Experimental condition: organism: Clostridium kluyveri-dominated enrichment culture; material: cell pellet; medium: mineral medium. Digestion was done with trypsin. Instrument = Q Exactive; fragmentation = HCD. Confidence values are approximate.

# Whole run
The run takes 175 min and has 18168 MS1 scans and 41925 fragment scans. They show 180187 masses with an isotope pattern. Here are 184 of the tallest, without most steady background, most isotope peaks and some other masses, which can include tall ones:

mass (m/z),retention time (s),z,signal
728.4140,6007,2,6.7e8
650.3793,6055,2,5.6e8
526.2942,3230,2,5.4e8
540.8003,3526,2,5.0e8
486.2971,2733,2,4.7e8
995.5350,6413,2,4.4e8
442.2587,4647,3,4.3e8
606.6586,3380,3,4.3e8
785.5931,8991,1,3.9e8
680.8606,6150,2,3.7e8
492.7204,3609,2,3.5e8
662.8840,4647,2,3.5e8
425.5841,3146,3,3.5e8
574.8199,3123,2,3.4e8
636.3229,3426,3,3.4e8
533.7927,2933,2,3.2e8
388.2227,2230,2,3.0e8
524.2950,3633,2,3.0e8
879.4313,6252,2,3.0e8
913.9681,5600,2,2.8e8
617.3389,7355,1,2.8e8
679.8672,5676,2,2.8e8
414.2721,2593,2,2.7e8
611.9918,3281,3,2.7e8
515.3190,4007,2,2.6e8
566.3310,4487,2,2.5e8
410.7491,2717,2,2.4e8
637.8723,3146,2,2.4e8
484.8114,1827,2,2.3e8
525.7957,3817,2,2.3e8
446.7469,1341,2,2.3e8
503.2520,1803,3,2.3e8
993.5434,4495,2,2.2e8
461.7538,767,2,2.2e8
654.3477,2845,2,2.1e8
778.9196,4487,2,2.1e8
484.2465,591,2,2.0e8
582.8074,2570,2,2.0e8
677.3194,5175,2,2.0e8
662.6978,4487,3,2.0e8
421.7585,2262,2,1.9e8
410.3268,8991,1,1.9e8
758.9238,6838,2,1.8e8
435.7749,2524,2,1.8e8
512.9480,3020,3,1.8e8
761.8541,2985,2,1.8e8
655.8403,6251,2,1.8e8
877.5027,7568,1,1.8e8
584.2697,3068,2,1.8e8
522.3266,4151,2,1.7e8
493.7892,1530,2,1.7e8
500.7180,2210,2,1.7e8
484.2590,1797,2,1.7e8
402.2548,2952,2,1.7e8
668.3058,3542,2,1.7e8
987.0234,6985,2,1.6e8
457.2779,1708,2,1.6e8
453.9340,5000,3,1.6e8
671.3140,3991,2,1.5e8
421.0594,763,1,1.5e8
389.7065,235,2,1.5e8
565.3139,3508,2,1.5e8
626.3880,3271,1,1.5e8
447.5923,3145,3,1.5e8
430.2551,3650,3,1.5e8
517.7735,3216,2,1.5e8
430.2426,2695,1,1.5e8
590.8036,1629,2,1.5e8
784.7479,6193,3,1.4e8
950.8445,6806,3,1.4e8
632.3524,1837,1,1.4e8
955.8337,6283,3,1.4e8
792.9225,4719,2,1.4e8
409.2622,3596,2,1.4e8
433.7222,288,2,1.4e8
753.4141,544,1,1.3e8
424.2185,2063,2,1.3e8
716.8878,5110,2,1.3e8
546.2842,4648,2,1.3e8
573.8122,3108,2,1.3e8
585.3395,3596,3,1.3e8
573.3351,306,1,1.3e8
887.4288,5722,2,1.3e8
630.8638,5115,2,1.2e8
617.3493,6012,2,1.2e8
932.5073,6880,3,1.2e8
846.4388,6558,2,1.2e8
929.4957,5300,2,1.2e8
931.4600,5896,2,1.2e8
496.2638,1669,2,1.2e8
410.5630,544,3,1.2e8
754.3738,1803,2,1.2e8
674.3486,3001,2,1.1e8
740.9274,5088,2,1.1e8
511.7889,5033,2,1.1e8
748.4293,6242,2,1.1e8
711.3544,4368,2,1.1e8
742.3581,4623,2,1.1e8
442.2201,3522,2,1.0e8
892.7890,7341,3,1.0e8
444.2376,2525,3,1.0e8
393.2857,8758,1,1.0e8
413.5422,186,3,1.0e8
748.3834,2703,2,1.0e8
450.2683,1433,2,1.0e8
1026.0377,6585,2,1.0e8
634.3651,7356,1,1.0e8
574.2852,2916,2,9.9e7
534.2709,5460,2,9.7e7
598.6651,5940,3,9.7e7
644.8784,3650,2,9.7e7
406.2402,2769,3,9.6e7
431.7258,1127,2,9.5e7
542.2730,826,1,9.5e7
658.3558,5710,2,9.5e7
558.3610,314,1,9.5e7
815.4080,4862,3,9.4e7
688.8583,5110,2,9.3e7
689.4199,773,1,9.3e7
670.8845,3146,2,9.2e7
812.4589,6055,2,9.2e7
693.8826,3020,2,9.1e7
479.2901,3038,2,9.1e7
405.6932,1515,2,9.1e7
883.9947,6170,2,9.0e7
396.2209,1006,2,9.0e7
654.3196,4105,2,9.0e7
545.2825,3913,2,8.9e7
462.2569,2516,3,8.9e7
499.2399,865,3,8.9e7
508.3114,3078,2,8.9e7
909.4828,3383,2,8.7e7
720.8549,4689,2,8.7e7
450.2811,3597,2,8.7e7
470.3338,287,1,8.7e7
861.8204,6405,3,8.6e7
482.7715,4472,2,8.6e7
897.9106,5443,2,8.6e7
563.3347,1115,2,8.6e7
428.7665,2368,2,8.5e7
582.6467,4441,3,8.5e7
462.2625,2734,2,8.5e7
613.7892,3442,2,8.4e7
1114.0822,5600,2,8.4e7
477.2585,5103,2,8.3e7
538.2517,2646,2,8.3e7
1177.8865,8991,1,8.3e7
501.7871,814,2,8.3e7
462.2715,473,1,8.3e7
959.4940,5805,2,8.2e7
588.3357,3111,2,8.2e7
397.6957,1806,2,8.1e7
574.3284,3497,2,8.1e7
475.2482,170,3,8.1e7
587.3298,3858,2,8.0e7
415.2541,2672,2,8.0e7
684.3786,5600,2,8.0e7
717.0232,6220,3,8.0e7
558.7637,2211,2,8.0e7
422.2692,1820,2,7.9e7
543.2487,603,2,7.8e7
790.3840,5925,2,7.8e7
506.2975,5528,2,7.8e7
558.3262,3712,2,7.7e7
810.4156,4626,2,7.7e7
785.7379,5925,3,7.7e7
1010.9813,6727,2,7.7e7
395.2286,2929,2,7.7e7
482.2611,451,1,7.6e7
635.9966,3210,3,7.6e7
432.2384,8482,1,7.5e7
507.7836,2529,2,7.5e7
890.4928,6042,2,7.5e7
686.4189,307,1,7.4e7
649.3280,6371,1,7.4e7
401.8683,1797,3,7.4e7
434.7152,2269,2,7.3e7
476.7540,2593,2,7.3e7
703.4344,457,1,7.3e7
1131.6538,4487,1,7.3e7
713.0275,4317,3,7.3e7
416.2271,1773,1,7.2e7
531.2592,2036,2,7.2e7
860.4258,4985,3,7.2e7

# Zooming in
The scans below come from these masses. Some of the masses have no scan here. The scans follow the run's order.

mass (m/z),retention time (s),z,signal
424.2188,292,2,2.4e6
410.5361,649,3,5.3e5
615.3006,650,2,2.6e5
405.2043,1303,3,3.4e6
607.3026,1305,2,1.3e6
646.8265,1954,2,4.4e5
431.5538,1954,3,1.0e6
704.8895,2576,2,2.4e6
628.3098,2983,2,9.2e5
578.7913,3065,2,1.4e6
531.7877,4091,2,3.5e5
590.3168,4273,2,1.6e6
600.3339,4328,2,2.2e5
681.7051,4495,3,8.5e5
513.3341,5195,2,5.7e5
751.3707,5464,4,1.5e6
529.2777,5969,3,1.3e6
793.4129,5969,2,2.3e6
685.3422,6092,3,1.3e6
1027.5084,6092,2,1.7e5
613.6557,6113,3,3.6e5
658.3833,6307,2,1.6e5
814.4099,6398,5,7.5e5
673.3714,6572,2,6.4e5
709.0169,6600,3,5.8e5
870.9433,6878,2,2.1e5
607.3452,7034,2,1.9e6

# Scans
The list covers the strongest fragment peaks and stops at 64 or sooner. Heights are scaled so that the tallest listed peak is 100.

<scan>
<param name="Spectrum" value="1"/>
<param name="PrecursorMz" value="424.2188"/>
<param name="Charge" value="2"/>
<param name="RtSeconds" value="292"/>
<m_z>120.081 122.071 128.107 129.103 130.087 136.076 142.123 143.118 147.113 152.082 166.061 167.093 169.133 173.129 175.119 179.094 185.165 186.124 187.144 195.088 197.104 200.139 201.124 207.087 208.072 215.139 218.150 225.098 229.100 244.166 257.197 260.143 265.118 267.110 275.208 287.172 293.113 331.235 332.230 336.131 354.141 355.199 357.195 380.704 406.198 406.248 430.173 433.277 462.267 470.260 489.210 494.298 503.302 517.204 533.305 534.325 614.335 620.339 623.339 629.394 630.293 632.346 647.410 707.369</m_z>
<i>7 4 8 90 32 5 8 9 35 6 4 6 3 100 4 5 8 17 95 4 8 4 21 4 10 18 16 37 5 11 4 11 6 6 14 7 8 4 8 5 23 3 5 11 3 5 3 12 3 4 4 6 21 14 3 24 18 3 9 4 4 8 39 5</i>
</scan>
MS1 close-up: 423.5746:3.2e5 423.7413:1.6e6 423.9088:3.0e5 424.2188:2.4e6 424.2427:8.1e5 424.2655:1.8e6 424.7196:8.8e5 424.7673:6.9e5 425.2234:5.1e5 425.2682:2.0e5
Top candidate: SHEYLAK
Estimated probability: 99%
Lower-ranked matches: none
Fragment ions: {"129.103": "y1-18", "130.087": "y1-17", "136.076": "imm(Y)", "147.113": "y1", "197.104": "a2", "200.139": "y2-18", "201.124": "y2-17", "207.087": "b2-18", "218.150": "y2", "225.098": "b2", "331.235": "y3", "336.131": "b3-18", "354.141": "b3", "380.704": "y6^2", "406.198": "int(EYL)", "430.173": "int(HEY)", "489.210": "a4", "494.298": "y4", "517.204": "b4", "623.339": "y5", "630.293": "b5"}

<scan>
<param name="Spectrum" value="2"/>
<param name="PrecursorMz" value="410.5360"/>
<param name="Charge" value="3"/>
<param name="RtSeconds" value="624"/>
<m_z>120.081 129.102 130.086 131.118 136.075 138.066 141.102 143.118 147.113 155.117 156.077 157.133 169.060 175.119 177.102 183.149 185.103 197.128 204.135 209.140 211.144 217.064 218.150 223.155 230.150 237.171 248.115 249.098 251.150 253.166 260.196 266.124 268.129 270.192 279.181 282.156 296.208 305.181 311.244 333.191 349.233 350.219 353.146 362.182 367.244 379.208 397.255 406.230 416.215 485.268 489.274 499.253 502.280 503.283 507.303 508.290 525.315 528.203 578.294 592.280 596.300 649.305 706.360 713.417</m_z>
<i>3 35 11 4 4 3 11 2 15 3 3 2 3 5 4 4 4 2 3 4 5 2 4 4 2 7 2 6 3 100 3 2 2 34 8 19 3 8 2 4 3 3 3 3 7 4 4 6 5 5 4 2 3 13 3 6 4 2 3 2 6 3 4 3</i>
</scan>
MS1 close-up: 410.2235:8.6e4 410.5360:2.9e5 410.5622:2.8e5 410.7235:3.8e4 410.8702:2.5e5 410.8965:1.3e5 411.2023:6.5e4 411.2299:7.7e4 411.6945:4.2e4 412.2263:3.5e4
Top candidate: M(ox)NSNEIQHIK
Estimated probability: 90%
Lower-ranked matches: none
Fragment ions: {"129.102": "y1-18", "130.086": "y1-17", "147.113": "y1", "260.196": "y2", "397.255": "y3", "507.303": "y4-18", "508.290": "y4-17", "525.315": "y4", "528.203": "b5-64"}

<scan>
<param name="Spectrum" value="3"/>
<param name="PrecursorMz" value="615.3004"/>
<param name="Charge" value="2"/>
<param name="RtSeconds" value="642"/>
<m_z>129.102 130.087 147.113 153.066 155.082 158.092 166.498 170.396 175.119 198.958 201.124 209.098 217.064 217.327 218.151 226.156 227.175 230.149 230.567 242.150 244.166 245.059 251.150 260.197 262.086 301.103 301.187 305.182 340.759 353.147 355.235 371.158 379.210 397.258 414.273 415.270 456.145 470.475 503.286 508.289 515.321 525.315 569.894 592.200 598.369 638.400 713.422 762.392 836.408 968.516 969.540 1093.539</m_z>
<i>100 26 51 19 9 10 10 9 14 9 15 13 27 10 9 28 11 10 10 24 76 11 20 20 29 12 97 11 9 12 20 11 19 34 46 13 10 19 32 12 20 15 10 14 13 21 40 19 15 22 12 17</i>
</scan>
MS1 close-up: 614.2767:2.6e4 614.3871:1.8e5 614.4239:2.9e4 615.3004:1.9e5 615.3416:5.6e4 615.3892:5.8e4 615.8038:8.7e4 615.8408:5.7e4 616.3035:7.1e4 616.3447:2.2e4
Same neutral mass as scan 2, in a different charge state and at about the same time. Shared peaks include that scan's y1, y2, y3 and y4.
Top candidate: M(ox)NSNEIQHIK
Estimated probability: 99%
Lower-ranked matches: none
Fragment ions: {"129.102": "y1-18", "130.087": "y1-17", "147.113": "y1", "245.059": "b2-17", "260.197": "y2", "262.086": "b2", "379.210": "int(IQH)", "397.258": "y3", "508.289": "y4-17", "525.315": "y4", "592.200": "b5", "638.400": "y5", "968.516": "y8"}

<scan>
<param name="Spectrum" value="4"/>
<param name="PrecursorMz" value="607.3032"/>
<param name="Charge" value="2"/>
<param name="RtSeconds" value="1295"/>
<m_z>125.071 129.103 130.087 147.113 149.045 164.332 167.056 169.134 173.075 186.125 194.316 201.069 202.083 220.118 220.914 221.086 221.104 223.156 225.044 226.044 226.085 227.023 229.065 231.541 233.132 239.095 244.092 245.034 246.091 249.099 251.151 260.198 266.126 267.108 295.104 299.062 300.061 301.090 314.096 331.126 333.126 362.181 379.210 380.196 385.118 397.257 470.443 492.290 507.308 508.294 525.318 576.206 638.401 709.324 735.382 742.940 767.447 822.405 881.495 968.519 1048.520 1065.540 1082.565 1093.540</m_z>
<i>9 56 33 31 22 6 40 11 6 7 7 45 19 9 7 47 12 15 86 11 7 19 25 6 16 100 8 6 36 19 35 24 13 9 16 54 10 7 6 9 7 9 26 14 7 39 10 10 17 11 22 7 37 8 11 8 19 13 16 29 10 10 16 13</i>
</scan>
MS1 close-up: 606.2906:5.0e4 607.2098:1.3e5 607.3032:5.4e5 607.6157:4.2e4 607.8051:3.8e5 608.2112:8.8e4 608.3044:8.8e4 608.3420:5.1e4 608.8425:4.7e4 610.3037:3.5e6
Compared with scan 2, this peptide measures about 15.99 Da lighter. Recurring here: that scan's y1, y2, y3 and y4.
Top candidate: MNSNEIQHIK
Estimated probability: 99%
Lower-ranked matches: none
Fragment ions: {"129.103": "y1-18", "130.087": "y1-17", "147.113": "y1", "229.065": "b2-17", "246.091": "b2", "260.198": "y2", "331.126": "int(SNE)", "333.126": "b3", "379.210": "int(IQH)", "397.257": "y3", "507.308": "y4-18", "508.294": "y4-17", "525.318": "y4", "576.206": "b5", "638.401": "y5", "767.447": "y6", "881.495": "y7", "968.519": "y8", "1065.540": "y9-17", "1082.565": "y9"}

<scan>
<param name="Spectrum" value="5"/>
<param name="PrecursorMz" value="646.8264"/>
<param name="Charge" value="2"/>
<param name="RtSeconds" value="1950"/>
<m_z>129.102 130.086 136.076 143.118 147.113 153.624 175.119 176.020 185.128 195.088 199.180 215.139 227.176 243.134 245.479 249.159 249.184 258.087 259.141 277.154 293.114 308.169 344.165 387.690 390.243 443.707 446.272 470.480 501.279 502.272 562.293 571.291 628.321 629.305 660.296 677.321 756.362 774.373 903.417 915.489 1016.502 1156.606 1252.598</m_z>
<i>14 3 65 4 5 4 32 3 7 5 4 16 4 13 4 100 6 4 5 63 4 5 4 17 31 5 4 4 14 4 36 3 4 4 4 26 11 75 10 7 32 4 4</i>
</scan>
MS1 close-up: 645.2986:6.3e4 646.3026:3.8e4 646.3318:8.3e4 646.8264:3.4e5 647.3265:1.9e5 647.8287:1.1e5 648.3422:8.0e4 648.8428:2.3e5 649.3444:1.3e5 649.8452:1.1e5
Top candidate: YILEPN(deam)GDSKR
Estimated probability: 99%
Lower-ranked matches: none
Fragment ions: {"136.076": "imm(Y)", "175.119": "y1", "199.180": "int(IL-28)", "215.139": "int(LE-28)", "227.176": "int(IL)", "243.134": "int(LE)", "249.159": "a2", "259.141": "b2-18", "277.154": "b2", "387.690": "y7^2", "562.293": "y5", "660.296": "y6-17", "677.321": "y6", "756.362": "y7-18", "774.373": "y7", "903.417": "b8", "1016.502": "y9"}

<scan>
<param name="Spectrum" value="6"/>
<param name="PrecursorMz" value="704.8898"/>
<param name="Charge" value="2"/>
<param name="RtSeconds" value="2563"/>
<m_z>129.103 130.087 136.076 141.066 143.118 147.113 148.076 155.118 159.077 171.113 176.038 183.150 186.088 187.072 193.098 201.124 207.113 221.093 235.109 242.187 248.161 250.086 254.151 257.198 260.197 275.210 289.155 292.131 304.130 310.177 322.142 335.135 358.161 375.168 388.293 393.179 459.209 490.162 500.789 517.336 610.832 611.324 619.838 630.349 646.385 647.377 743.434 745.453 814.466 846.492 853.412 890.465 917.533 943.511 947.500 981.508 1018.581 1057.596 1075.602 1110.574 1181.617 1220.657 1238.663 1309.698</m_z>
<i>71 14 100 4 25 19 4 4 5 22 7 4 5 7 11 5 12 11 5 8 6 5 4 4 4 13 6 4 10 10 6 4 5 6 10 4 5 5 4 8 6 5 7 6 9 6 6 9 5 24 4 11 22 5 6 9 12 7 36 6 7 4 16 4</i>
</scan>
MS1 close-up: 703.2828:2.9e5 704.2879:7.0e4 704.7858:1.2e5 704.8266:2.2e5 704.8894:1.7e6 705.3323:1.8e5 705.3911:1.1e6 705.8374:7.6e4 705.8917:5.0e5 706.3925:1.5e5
Top candidate: no peptide assigned

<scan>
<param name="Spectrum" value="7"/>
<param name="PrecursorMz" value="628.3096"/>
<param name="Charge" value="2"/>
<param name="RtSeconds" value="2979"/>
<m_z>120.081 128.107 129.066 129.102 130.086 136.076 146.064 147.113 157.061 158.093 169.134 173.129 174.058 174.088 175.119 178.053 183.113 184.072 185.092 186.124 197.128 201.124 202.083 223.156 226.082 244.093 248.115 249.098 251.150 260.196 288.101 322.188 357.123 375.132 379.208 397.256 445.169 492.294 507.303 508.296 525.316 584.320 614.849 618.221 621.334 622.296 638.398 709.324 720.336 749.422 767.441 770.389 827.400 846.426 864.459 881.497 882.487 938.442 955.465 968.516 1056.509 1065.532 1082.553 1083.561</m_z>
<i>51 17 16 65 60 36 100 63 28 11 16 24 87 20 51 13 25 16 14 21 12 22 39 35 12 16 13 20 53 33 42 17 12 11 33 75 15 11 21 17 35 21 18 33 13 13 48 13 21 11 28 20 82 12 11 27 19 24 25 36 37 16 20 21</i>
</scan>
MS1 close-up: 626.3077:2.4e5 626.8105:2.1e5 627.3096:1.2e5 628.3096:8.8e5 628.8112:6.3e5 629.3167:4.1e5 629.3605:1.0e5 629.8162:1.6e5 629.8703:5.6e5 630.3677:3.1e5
Against scan 4, the neutral mass is about 42.01 Da heavier. Recurring here: scan 4's y1, y2, y3, y4, y5, y6, y8 and y9. Shifted by that mass: scan 4's b2 to 288.101, b3 to 375.132, b5 to 618.221.
Top candidate: (ac)-MNSNEIQHIK
Estimated probability: 99%
Lower-ranked matches: none
Fragment ions: {"129.102": "y1-18", "130.086": "y1-17", "146.064": "a1", "147.113": "y1", "174.058": "b1", "174.088": "int(NS-28)", "184.072": "int(NS-18)", "202.083": "int(NS)", "223.156": "int(HI-28)", "226.082": "int(NE-18)", "244.093": "int(NE)", "251.150": "int(HI)", "260.196": "y2", "288.101": "b2", "357.123": "b3-18", "375.132": "b3", "379.208": "int(IQH)", "397.256": "y3", "445.169": "int(NSNE)", "492.294": "int(IQHI)", "507.303": "y4-18", "525.316": "y4", "618.221": "b5", "638.398": "y5", "767.441": "y6", "864.459": "y7-17", "968.516": "y8", "1065.532": "y9-17", "1082.553": "y9", "1083.561": "y9 M+1"}

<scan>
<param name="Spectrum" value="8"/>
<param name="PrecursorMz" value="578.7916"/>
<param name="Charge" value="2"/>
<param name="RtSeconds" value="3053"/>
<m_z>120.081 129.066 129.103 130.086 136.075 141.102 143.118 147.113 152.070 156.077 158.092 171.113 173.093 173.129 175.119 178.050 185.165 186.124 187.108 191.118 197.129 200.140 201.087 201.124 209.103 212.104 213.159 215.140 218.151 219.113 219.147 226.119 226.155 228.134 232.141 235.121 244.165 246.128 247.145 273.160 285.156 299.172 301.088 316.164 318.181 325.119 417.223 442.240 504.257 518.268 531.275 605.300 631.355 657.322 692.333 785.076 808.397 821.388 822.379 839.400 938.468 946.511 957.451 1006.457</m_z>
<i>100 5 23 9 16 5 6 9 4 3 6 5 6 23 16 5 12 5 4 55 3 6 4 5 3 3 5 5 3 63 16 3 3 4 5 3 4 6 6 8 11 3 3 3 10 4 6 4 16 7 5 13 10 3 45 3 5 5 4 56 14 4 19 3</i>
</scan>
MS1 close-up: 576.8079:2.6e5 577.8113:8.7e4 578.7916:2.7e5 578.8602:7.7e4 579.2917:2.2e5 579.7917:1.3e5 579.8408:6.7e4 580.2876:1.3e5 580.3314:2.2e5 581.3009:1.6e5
Top candidate: AFVFSTSGQGR
Estimated probability: 99%
Lower-ranked matches: none
Fragment ions: {"120.081": "imm(F)", "158.092": "y1-17", "175.119": "y1", "191.118": "a2", "219.113": "b2", "219.147": "int(FV-28)", "232.141": "y2", "247.145": "int(FV)", "318.181": "b3", "417.223": "y4", "504.257": "y5", "605.300": "y6", "692.333": "y7", "821.388": "y8-18", "822.379": "y8-17", "839.400": "y8", "938.468": "y9"}

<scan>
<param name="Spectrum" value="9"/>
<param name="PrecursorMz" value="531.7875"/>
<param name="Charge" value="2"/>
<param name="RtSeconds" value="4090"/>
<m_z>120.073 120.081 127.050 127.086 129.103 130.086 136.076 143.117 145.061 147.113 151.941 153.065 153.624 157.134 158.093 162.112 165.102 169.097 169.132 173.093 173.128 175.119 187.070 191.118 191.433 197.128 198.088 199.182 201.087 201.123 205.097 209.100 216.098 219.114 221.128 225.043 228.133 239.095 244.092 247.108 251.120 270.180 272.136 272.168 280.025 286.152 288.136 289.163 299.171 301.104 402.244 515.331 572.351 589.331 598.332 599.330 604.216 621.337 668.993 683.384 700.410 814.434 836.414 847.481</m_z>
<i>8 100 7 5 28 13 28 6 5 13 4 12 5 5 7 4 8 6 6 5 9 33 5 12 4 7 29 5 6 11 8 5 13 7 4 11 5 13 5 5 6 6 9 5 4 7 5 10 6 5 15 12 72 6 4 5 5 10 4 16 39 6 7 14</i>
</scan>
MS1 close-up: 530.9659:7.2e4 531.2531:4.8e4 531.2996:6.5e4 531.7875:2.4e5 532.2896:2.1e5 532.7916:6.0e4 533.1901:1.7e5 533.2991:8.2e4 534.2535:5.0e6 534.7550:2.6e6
Top candidate: GSAFQGLLNR
Estimated probability: 99%
Lower-ranked matches: none
Fragment ions: {"120.081": "imm(F)", "127.050": "b2-18", "145.061": "b2", "158.093": "y1-17", "175.119": "y1", "191.118": "int(AF-28)", "198.088": "b3-18", "216.098": "b3", "219.114": "int(AF)", "228.133": "int(LN)", "272.136": "y2-17", "289.163": "y2", "299.171": "int(QGL)", "402.244": "y3", "515.331": "y4", "572.351": "y5", "683.384": "y6-17", "700.410": "y6", "847.481": "y7"}

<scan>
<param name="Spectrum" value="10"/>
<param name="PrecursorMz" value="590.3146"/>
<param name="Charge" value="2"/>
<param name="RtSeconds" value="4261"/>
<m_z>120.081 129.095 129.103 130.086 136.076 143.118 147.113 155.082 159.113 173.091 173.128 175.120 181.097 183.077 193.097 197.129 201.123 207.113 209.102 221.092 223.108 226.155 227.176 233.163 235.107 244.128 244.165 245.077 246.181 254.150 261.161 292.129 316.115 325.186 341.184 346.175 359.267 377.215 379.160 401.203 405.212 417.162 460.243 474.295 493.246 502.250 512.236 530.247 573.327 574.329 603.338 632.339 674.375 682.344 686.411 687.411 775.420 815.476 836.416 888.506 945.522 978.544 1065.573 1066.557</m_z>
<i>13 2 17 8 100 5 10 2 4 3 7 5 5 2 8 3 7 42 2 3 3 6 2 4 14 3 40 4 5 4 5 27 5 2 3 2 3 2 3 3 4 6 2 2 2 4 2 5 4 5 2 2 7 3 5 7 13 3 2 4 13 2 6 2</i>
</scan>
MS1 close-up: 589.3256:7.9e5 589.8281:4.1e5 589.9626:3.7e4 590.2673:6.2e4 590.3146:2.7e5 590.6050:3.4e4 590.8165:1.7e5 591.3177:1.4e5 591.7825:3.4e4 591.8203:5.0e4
Top candidate: AYGLTAEDIVK
Estimated probability: 99%
Lower-ranked matches: none
Fragment ions: {"129.103": "y1-18", "130.086": "y1-17", "136.076": "imm(Y)", "147.113": "y1", "155.082": "int(TA-18)", "173.091": "int(TA)", "193.097": "int(YG-28)", "207.113": "a2", "221.092": "int(YG)", "235.107": "b2", "245.077": "int(ED)", "246.181": "y2", "292.129": "b3", "316.115": "int(AED)", "359.267": "y3", "405.212": "b4", "417.162": "int(TAED)", "474.295": "y4", "603.338": "y5", "674.375": "y6", "775.420": "y7", "888.506": "y8", "945.522": "y9"}

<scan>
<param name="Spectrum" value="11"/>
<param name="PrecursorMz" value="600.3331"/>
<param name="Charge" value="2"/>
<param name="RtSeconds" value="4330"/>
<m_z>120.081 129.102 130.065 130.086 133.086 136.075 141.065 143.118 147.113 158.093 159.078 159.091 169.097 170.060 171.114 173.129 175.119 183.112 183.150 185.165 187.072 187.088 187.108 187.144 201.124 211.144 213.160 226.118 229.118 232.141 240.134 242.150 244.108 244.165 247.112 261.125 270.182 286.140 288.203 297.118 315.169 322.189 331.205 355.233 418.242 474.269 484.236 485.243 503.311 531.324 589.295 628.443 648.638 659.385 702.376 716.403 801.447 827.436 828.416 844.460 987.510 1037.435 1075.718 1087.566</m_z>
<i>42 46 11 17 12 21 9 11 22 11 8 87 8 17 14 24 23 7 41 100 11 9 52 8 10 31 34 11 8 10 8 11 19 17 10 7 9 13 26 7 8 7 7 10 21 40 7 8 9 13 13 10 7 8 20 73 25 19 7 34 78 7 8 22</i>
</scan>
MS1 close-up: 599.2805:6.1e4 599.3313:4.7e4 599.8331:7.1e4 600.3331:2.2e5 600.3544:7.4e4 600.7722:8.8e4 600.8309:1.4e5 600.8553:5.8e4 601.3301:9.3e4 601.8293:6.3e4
Top candidate: VIGEVLN(deam)GEIR
Estimated probability: 99%
Lower-ranked matches: none
Fragment ions: {"158.093": "y1-17", "175.119": "y1", "185.165": "a2", "213.160": "b2", "270.182": "b3", "286.140": "int(GEV)", "288.203": "y2", "474.269": "y4", "589.295": "y5", "702.376": "y6", "801.447": "y7", "987.510": "y9"}

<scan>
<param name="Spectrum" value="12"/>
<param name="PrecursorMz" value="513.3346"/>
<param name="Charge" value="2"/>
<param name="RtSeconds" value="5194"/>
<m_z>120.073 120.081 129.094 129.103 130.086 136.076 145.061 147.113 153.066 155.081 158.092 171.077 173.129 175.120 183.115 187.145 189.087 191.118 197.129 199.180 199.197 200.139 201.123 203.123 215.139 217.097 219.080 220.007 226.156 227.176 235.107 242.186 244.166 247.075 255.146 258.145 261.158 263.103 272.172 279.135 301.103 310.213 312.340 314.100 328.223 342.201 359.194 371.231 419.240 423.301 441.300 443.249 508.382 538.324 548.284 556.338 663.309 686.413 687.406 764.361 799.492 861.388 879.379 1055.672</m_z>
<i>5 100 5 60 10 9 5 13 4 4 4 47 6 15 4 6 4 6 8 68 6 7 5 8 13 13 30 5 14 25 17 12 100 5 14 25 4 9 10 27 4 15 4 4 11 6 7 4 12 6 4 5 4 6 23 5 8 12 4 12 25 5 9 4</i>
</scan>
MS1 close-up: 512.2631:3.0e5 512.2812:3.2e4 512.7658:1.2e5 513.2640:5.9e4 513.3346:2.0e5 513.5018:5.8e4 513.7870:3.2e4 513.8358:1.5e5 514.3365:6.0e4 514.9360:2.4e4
Top candidate: IILTLIDPK
Estimated probability: 99%
Lower-ranked matches: none
Fragment ions: {"129.103": "y1-18", "130.086": "y1-17", "147.113": "y1", "199.180": "a2", "226.156": "y2-18", "227.176": "b2", "244.166": "y2", "310.213": "int(ILT-18)", "328.223": "int(ILT)", "342.201": "int(LID)", "359.194": "y3", "423.301": "b4-18", "443.249": "int(TLID)", "686.413": "y6", "799.492": "y7"}

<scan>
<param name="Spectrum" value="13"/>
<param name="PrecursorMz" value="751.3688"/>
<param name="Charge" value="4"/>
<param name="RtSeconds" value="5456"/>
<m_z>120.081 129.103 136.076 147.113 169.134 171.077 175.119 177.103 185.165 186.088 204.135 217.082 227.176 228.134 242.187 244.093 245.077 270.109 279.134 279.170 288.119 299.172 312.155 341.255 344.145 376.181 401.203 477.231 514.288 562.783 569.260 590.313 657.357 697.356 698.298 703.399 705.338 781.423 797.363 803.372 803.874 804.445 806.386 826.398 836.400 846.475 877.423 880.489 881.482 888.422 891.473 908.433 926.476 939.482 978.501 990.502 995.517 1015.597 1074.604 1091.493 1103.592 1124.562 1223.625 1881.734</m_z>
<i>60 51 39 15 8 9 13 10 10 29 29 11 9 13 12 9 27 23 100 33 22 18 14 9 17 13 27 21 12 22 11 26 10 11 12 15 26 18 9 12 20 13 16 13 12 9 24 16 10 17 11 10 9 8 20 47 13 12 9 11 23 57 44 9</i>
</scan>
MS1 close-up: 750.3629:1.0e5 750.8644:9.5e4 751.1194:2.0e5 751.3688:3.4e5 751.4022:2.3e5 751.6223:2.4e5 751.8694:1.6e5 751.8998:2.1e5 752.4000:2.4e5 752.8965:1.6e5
Top candidate: KLVSNDSPKNDEYDLGFTSSTLLTGDGK with an M+1 precursor
Estimated probability: 95%
Lower-ranked matches: none
Fragment ions: {"120.081": "imm(F)", "129.103": "y1-18", "136.076": "imm(Y)", "147.113": "y1", "204.135": "y2", "242.187": "b2", "341.255": "b3", "376.181": "y4", "477.231": "y5", "590.313": "y6", "657.357": "b6", "703.399": "y7", "803.372": "b14^2", "803.874": "b14^2 M+1", "804.445": "y8", "888.422": "b16^2", "891.473": "y9", "978.501": "y10"}

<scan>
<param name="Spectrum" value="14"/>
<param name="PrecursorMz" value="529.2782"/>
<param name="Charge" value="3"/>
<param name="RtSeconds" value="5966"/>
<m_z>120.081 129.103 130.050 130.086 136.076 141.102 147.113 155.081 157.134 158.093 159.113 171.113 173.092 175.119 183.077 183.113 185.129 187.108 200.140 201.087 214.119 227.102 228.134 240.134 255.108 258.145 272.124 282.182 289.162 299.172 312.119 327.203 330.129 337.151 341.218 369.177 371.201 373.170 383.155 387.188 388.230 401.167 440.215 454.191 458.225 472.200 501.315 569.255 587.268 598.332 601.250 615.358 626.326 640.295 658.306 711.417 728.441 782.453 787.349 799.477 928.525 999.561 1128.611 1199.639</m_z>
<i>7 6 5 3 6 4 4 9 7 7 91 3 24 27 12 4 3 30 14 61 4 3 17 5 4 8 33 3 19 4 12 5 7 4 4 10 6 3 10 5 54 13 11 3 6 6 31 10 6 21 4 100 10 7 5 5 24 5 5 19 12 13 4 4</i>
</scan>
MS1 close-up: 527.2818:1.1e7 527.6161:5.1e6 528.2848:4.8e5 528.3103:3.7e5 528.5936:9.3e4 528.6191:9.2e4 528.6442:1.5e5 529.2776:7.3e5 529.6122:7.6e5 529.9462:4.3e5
Top candidate: SVAEAEAEAINLVNR
Estimated probability: 99%
Lower-ranked matches: none
Fragment ions: {"157.134": "int(AI-28)", "158.093": "y1-17", "159.113": "a2", "171.113": "int(VA)", "173.092": "int(AE-28)", "175.119": "y1", "183.077": "int(AE-18)", "185.129": "int(AI)", "187.108": "b2", "200.140": "int(IN-28)", "201.087": "int(AE)", "214.119": "int(VN)", "228.134": "int(IN)", "240.134": "b3-18", "258.145": "b3", "272.124": "int(AEA)", "289.162": "y2", "299.172": "int(AIN)", "312.119": "int(EAE-18)", "327.203": "int(NLV)", "330.129": "int(EAE)", "341.218": "int(INL)", "369.177": "b4-18", "371.201": "y3-17", "387.188": "b4", "388.230": "y3", "401.167": "int(AEAE)", "440.215": "b5-18", "458.225": "b5", "501.315": "y4", "569.255": "b6-18", "587.268": "b6", "598.332": "y5-17", "615.358": "y5", "640.295": "b7-18", "658.306": "b7", "711.417": "y6-17", "728.441": "y6", "782.453": "y7-17", "787.349": "b8", "799.477": "y7", "928.525": "y8", "999.561": "y9", "1128.611": "y10", "1199.639": "y11"}

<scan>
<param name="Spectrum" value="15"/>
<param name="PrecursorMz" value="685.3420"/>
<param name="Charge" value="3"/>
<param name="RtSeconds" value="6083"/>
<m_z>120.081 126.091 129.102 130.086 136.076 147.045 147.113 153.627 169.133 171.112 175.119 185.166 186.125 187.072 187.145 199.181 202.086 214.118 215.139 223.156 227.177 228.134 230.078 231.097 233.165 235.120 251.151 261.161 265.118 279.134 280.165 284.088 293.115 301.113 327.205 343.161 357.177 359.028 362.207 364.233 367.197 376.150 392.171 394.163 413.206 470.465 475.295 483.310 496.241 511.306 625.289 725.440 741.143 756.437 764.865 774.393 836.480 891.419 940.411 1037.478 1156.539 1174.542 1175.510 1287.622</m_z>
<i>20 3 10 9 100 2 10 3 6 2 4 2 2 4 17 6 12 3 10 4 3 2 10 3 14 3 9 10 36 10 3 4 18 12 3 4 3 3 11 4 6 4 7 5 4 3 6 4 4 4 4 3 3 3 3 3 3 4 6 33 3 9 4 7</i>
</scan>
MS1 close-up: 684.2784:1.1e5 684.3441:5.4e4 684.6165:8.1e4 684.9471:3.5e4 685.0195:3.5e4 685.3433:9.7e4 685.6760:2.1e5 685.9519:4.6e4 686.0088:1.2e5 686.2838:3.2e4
Top candidate: YETIFILHPSLDEEGYK
Estimated probability: 99%
Lower-ranked matches: none
Fragment ions: {"120.081": "imm(F)", "129.102": "y1-18", "130.086": "y1-17", "136.076": "imm(Y)", "147.113": "y1", "187.072": "int(EG)", "187.145": "int(TI-28)", "199.181": "int(IL-28)", "215.139": "int(TI)", "223.156": "int(LH-28)", "227.177": "int(IL)", "231.097": "int(ET)", "233.165": "int(IF-28)", "235.120": "int(HP)", "251.151": "int(LH)", "261.161": "int(IF)", "265.118": "a2", "293.115": "b2", "362.207": "int(TIF)", "364.233": "int(ILH)", "367.197": "y3", "376.150": "b3-18", "394.163": "b3", "413.206": "int(PSLD)", "475.295": "int(TIFI)", "496.241": "y4", "511.306": "int(FILH)", "625.289": "y5", "774.393": "y13^2", "1037.478": "y9", "1156.539": "y10-18", "1174.542": "y10", "1287.622": "y11"}

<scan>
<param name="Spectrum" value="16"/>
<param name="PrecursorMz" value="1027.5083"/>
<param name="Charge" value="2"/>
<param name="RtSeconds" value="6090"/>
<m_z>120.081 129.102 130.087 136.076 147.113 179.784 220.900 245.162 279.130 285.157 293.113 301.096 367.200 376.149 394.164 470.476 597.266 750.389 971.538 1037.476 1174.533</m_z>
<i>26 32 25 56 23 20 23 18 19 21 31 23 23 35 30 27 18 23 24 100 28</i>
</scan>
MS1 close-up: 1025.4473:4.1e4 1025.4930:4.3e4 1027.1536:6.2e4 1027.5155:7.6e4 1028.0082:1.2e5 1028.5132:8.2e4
Same neutral mass as scan 15, at another charge and at about the same time. Recurring here: that scan's b2, b3, y1, y3, y9 and y10.
Top candidate: YETIFILHPSLDEEGYK
Estimated probability: 90%
Lower-ranked matches: none
Fragment ions: {"120.081": "imm(F)", "129.102": "y1-18", "130.087": "y1-17", "136.076": "imm(Y)", "147.113": "y1", "293.113": "b2", "367.200": "y3", "376.149": "b3-18", "394.164": "b3", "1037.476": "y9", "1174.533": "y10"}

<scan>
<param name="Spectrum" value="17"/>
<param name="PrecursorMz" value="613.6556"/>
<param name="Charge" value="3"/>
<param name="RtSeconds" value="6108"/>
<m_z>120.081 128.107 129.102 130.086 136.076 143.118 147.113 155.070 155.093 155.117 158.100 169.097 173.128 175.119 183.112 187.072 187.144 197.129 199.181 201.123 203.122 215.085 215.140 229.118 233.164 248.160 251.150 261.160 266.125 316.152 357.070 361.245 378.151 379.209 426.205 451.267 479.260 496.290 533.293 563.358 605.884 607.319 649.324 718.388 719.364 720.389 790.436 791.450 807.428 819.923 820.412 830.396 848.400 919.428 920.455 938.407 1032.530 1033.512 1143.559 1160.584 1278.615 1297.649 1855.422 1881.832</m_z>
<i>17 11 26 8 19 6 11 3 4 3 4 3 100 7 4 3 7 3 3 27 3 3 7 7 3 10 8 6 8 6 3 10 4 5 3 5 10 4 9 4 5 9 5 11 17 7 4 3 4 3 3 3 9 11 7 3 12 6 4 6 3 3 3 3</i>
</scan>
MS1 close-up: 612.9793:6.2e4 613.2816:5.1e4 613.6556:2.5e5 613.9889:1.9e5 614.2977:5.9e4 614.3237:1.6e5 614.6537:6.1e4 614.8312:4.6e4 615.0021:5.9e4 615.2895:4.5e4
Top candidate: TVDILHQLAEGEGDLTK
Estimated probability: 99%
Lower-ranked matches: none
Fragment ions: {"129.102": "y1-18", "130.086": "y1-17", "147.113": "y1", "173.128": "a2", "183.112": "b2-18", "187.072": "int(EG)", "187.144": "int(LT-28)", "197.129": "int(LT-18)", "201.123": "b2", "215.140": "int(LT)", "229.118": "int(DI)", "248.160": "y2", "251.150": "int(LH)", "266.125": "int(HQ)", "316.152": "b3", "361.245": "y3", "379.209": "int(LHQ)", "479.260": "int(DILH)", "496.290": "b9^2", "533.293": "y5", "649.324": "y12^2", "719.364": "y7", "807.428": "b7", "819.923": "y15^2", "830.396": "y8-18", "848.400": "y8", "919.428": "y9", "1032.530": "y10", "1143.559": "y11-17", "1160.584": "y11", "1297.649": "y12"}

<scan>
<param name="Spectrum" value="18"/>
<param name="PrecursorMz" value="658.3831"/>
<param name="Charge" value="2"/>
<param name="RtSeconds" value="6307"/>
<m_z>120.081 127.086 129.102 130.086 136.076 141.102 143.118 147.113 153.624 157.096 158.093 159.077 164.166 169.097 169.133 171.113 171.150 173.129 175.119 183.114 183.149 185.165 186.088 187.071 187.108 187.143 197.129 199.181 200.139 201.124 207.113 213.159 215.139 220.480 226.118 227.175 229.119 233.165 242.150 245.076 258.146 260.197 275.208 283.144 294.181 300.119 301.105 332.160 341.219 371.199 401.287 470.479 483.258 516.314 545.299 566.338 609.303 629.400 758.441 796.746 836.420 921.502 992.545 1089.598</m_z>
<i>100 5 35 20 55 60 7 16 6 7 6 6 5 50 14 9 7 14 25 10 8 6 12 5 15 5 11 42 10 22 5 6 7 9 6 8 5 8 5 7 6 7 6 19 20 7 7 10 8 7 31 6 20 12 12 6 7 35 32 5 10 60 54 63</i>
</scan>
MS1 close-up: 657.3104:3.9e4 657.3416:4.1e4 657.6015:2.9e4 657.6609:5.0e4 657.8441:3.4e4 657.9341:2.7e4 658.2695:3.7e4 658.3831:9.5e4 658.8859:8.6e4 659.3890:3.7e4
Top candidate: LIPAYELDLLR
Estimated probability: 99%
Lower-ranked matches: none
Fragment ions: {"136.076": "imm(Y)", "158.093": "y1-17", "175.119": "y1", "199.181": "a2", "227.175": "b2", "332.160": "int(PAY)", "401.287": "y3", "516.314": "y4", "545.299": "y9^2", "629.400": "y5", "758.441": "y6", "921.502": "y7", "992.545": "y8", "1089.598": "y9"}

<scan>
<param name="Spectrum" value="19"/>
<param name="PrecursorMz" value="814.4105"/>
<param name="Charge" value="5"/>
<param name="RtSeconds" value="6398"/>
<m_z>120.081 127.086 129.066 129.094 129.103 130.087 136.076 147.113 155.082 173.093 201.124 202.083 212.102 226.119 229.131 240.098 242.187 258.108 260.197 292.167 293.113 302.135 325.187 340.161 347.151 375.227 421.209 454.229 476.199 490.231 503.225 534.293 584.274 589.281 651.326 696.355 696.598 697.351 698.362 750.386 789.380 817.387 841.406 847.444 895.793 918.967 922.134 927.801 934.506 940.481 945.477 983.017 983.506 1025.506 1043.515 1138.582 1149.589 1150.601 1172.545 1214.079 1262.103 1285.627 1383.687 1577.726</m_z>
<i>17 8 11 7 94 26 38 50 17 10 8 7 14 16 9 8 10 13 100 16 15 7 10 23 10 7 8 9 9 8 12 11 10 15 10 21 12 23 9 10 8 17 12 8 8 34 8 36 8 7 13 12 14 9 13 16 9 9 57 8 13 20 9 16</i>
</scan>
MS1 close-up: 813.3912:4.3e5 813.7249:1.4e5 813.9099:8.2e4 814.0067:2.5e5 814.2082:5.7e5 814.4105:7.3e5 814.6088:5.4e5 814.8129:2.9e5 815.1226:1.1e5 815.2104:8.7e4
Top candidate: SSTAEIYKYEIPGGQYSNLKPQVESFGLGDRFEDIK with an M+2 precursor
Estimated probability: 85%
Lower-ranked matches: none
Fragment ions: {"120.081": "imm(F)", "127.086": "int(PG-28)", "129.103": "y1-18", "130.087": "y1-17", "136.076": "imm(Y)", "147.113": "y1", "155.082": "int(PG)", "173.093": "int(TA)", "202.083": "int(SN)", "212.102": "int(PGG)", "226.119": "int(PQ)", "242.187": "y2-18", "258.108": "b3-18", "260.197": "y2", "292.167": "int(YK)", "293.113": "int(YE)", "302.135": "int(TAE)", "325.187": "int(PQV)", "340.161": "int(PGGQ)", "347.151": "b4", "375.227": "y3", "421.209": "int(KYE)", "454.229": "int(PQVE)", "476.199": "b5", "503.225": "int(PGGQY)", "534.293": "int(EIYK)", "584.274": "int(YKYE)", "589.281": "b6", "651.326": "y5", "918.967": "y16^2", "927.801": "y25^3", "983.017": "y17^2", "1025.506": "b9-18", "1043.515": "b9", "1149.589": "y10", "1150.601": "y10 M+1", "1172.545": "b10", "1285.627": "b11", "1383.687": "y12"}

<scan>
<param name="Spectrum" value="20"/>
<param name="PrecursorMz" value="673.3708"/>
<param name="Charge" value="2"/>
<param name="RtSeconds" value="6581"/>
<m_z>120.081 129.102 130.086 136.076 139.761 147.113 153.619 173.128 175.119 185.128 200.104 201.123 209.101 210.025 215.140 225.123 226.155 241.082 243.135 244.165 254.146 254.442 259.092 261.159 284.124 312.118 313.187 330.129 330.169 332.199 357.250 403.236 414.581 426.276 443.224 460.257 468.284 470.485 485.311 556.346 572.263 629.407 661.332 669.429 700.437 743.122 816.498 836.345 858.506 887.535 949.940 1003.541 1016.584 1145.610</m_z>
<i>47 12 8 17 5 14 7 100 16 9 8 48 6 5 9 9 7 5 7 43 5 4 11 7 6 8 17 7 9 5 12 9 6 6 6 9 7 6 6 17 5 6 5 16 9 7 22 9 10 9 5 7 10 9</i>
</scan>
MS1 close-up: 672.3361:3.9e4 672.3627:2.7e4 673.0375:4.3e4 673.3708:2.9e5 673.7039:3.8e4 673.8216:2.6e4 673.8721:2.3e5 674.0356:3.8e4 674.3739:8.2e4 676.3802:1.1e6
Top candidate: SLEEAFLAQLPK
Estimated probability: 99%
Lower-ranked matches: none
Fragment ions: {"120.081": "imm(F)", "129.102": "y1-18", "130.086": "y1-17", "147.113": "y1", "173.128": "a2", "185.128": "int(LA)", "200.104": "int(AQ)", "201.123": "b2", "215.140": "int(LE-28)", "225.123": "int(LE-18)", "226.155": "y2-18", "241.082": "int(EE-18)", "243.135": "int(LE)", "244.165": "y2", "259.092": "int(EE)", "261.159": "int(FL)", "312.118": "int(EEA-18)", "313.187": "int(LAQ)", "330.129": "int(EEA)", "330.169": "b3", "332.199": "int(AFL)", "357.250": "y3", "403.236": "int(AFLA)", "460.257": "int(FLAQ)", "468.284": "y4-17", "485.311": "y4", "556.346": "y5", "669.429": "y6", "816.498": "y7", "887.535": "y8", "1016.584": "y9"}

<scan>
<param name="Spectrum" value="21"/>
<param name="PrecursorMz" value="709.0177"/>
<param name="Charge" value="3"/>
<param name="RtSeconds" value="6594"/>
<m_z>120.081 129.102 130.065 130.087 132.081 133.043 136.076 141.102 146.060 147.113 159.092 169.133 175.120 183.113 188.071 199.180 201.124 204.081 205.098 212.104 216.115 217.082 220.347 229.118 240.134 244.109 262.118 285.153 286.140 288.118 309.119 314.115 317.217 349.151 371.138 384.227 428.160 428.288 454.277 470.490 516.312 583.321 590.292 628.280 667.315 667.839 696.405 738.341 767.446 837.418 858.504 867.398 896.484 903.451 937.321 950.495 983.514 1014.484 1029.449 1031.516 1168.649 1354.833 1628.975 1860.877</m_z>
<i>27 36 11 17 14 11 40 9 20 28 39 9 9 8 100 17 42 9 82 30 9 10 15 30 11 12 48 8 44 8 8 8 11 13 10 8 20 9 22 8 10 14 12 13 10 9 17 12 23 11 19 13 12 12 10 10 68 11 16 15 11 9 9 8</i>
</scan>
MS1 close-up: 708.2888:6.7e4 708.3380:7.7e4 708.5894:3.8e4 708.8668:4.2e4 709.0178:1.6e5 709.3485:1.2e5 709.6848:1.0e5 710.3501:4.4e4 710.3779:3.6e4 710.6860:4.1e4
Top candidate: NPNTGGSLGC(cam)AISEAIEHAVK
Estimated probability: 99%
Lower-ranked matches: none
Fragment ions: {"129.102": "y1-18", "130.087": "y1-17", "133.043": "imm(C(cam))", "147.113": "y1", "212.104": "b2", "288.118": "int(SEA)", "309.119": "b3-17", "317.217": "y3", "384.227": "y7^2", "454.277": "y4", "583.321": "y5", "628.280": "b7", "696.405": "y6", "767.446": "y7", "896.484": "y8", "983.514": "y9", "1029.449": "b11"}

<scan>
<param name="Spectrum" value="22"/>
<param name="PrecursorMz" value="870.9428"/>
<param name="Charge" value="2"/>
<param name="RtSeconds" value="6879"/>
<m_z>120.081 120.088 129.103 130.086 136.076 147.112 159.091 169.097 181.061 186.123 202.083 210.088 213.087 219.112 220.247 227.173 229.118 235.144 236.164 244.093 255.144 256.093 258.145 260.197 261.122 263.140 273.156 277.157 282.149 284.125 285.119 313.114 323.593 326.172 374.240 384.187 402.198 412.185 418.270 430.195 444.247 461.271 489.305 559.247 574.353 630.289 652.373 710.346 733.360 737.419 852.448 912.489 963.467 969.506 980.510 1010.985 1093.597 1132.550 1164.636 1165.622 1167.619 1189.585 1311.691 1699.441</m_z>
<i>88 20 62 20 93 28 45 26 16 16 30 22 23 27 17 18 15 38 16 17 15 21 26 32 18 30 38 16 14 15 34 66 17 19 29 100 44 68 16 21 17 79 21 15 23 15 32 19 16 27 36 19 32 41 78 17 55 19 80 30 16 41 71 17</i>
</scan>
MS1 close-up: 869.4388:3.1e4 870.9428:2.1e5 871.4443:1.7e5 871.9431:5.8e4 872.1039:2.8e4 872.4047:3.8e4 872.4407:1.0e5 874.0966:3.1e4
Top candidate: ESGGVFAIQDYISNLK
Estimated probability: 99%
Lower-ranked matches: none
Fragment ions: {"120.081": "imm(F)", "129.103": "y1-18", "130.086": "y1-17", "136.076": "imm(Y)", "147.112": "y1", "202.083": "int(SN)", "219.112": "int(FA)", "244.093": "int(QD)", "256.093": "b3-18", "260.197": "y2", "277.157": "int(YI)", "313.114": "b4-18", "374.240": "y3", "402.198": "a5", "412.185": "b5-18", "430.195": "b5", "444.247": "y4-17", "461.271": "y4", "559.247": "b6-18", "574.353": "y5", "630.289": "b7-18", "737.419": "y6", "852.448": "y7", "963.467": "y8-17", "980.510": "y8", "1093.597": "y9", "1164.636": "y10", "1311.691": "y11"}

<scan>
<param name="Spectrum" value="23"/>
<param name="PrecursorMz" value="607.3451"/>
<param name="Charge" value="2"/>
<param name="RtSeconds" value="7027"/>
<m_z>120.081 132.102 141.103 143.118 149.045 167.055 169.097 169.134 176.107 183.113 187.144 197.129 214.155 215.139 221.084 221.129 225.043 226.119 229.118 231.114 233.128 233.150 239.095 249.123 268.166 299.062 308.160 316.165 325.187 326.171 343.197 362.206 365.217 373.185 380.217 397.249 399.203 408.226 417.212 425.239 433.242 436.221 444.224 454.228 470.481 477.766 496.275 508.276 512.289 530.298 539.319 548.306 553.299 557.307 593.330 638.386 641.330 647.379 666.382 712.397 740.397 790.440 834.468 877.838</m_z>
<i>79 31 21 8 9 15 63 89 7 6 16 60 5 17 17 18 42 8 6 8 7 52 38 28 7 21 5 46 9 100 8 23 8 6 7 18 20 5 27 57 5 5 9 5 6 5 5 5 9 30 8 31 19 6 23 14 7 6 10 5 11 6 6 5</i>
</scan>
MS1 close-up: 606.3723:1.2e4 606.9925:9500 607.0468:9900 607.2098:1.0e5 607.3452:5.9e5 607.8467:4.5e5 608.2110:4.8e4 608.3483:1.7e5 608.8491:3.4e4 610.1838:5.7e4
Top candidate: AGIPVEVPAFTL
Estimated probability: 80%
Lower-ranked matches: none
Fragment ions: {"120.081": "imm(F)", "132.102": "y1", "214.155": "a3", "215.139": "y2-18", "233.150": "y2", "268.166": "int(GIP)", "308.160": "int(PVE-18)", "316.165": "int(PAF)", "326.171": "int(PVE)", "362.206": "y3-18", "380.217": "y3", "417.212": "int(PAFT)", "425.239": "int(PVEV)", "433.242": "y4-18", "530.298": "y5-18", "548.306": "y5", "593.330": "int(PVEVPA)", "638.386": "a7", "647.379": "y6", "666.382": "b7", "834.468": "b9"}

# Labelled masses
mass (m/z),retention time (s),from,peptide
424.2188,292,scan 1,SHEYLAK
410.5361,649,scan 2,M(ox)NSNEIQHIK
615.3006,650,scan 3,M(ox)NSNEIQHIK
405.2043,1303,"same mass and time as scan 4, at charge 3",MNSNEIQHIK
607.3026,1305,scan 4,MNSNEIQHIK
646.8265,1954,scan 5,YILEPN(deam)GDSKR
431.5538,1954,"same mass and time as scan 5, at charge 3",YILEPN(deam)GDSKR
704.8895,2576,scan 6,unlabelled
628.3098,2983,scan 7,(ac)-MNSNEIQHIK
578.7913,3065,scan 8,AFVFSTSGQGR
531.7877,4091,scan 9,GSAFQGLLNR
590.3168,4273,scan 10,AYGLTAEDIVK
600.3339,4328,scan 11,VIGEVLN(deam)GEIR
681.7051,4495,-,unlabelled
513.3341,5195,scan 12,IILTLIDPK
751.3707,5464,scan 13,KLVSNDSPKNDEYDLGFTSSTLLTGDGK with an M+1 precursor
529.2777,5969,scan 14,SVAEAEAEAINLVNR
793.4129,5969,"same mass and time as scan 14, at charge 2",SVAEAEAEAINLVNR
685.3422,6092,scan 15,YETIFILHPSLDEEGYK
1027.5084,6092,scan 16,YETIFILHPSLDEEGYK
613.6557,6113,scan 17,TVDILHQLAEGEGDLTK
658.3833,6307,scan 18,LIPAYELDLLR
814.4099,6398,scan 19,SSTAEIYKYEIPGGQYSNLKPQVESFGLGDRFEDIK with an M+2 precursor
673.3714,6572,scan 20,SLEEAFLAQLPK
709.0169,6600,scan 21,NPNTGGSLGC(cam)AISEAIEHAVK
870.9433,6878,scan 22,ESGGVFAIQDYISNLK
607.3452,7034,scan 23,AGIPVEVPAFTL (uncertain)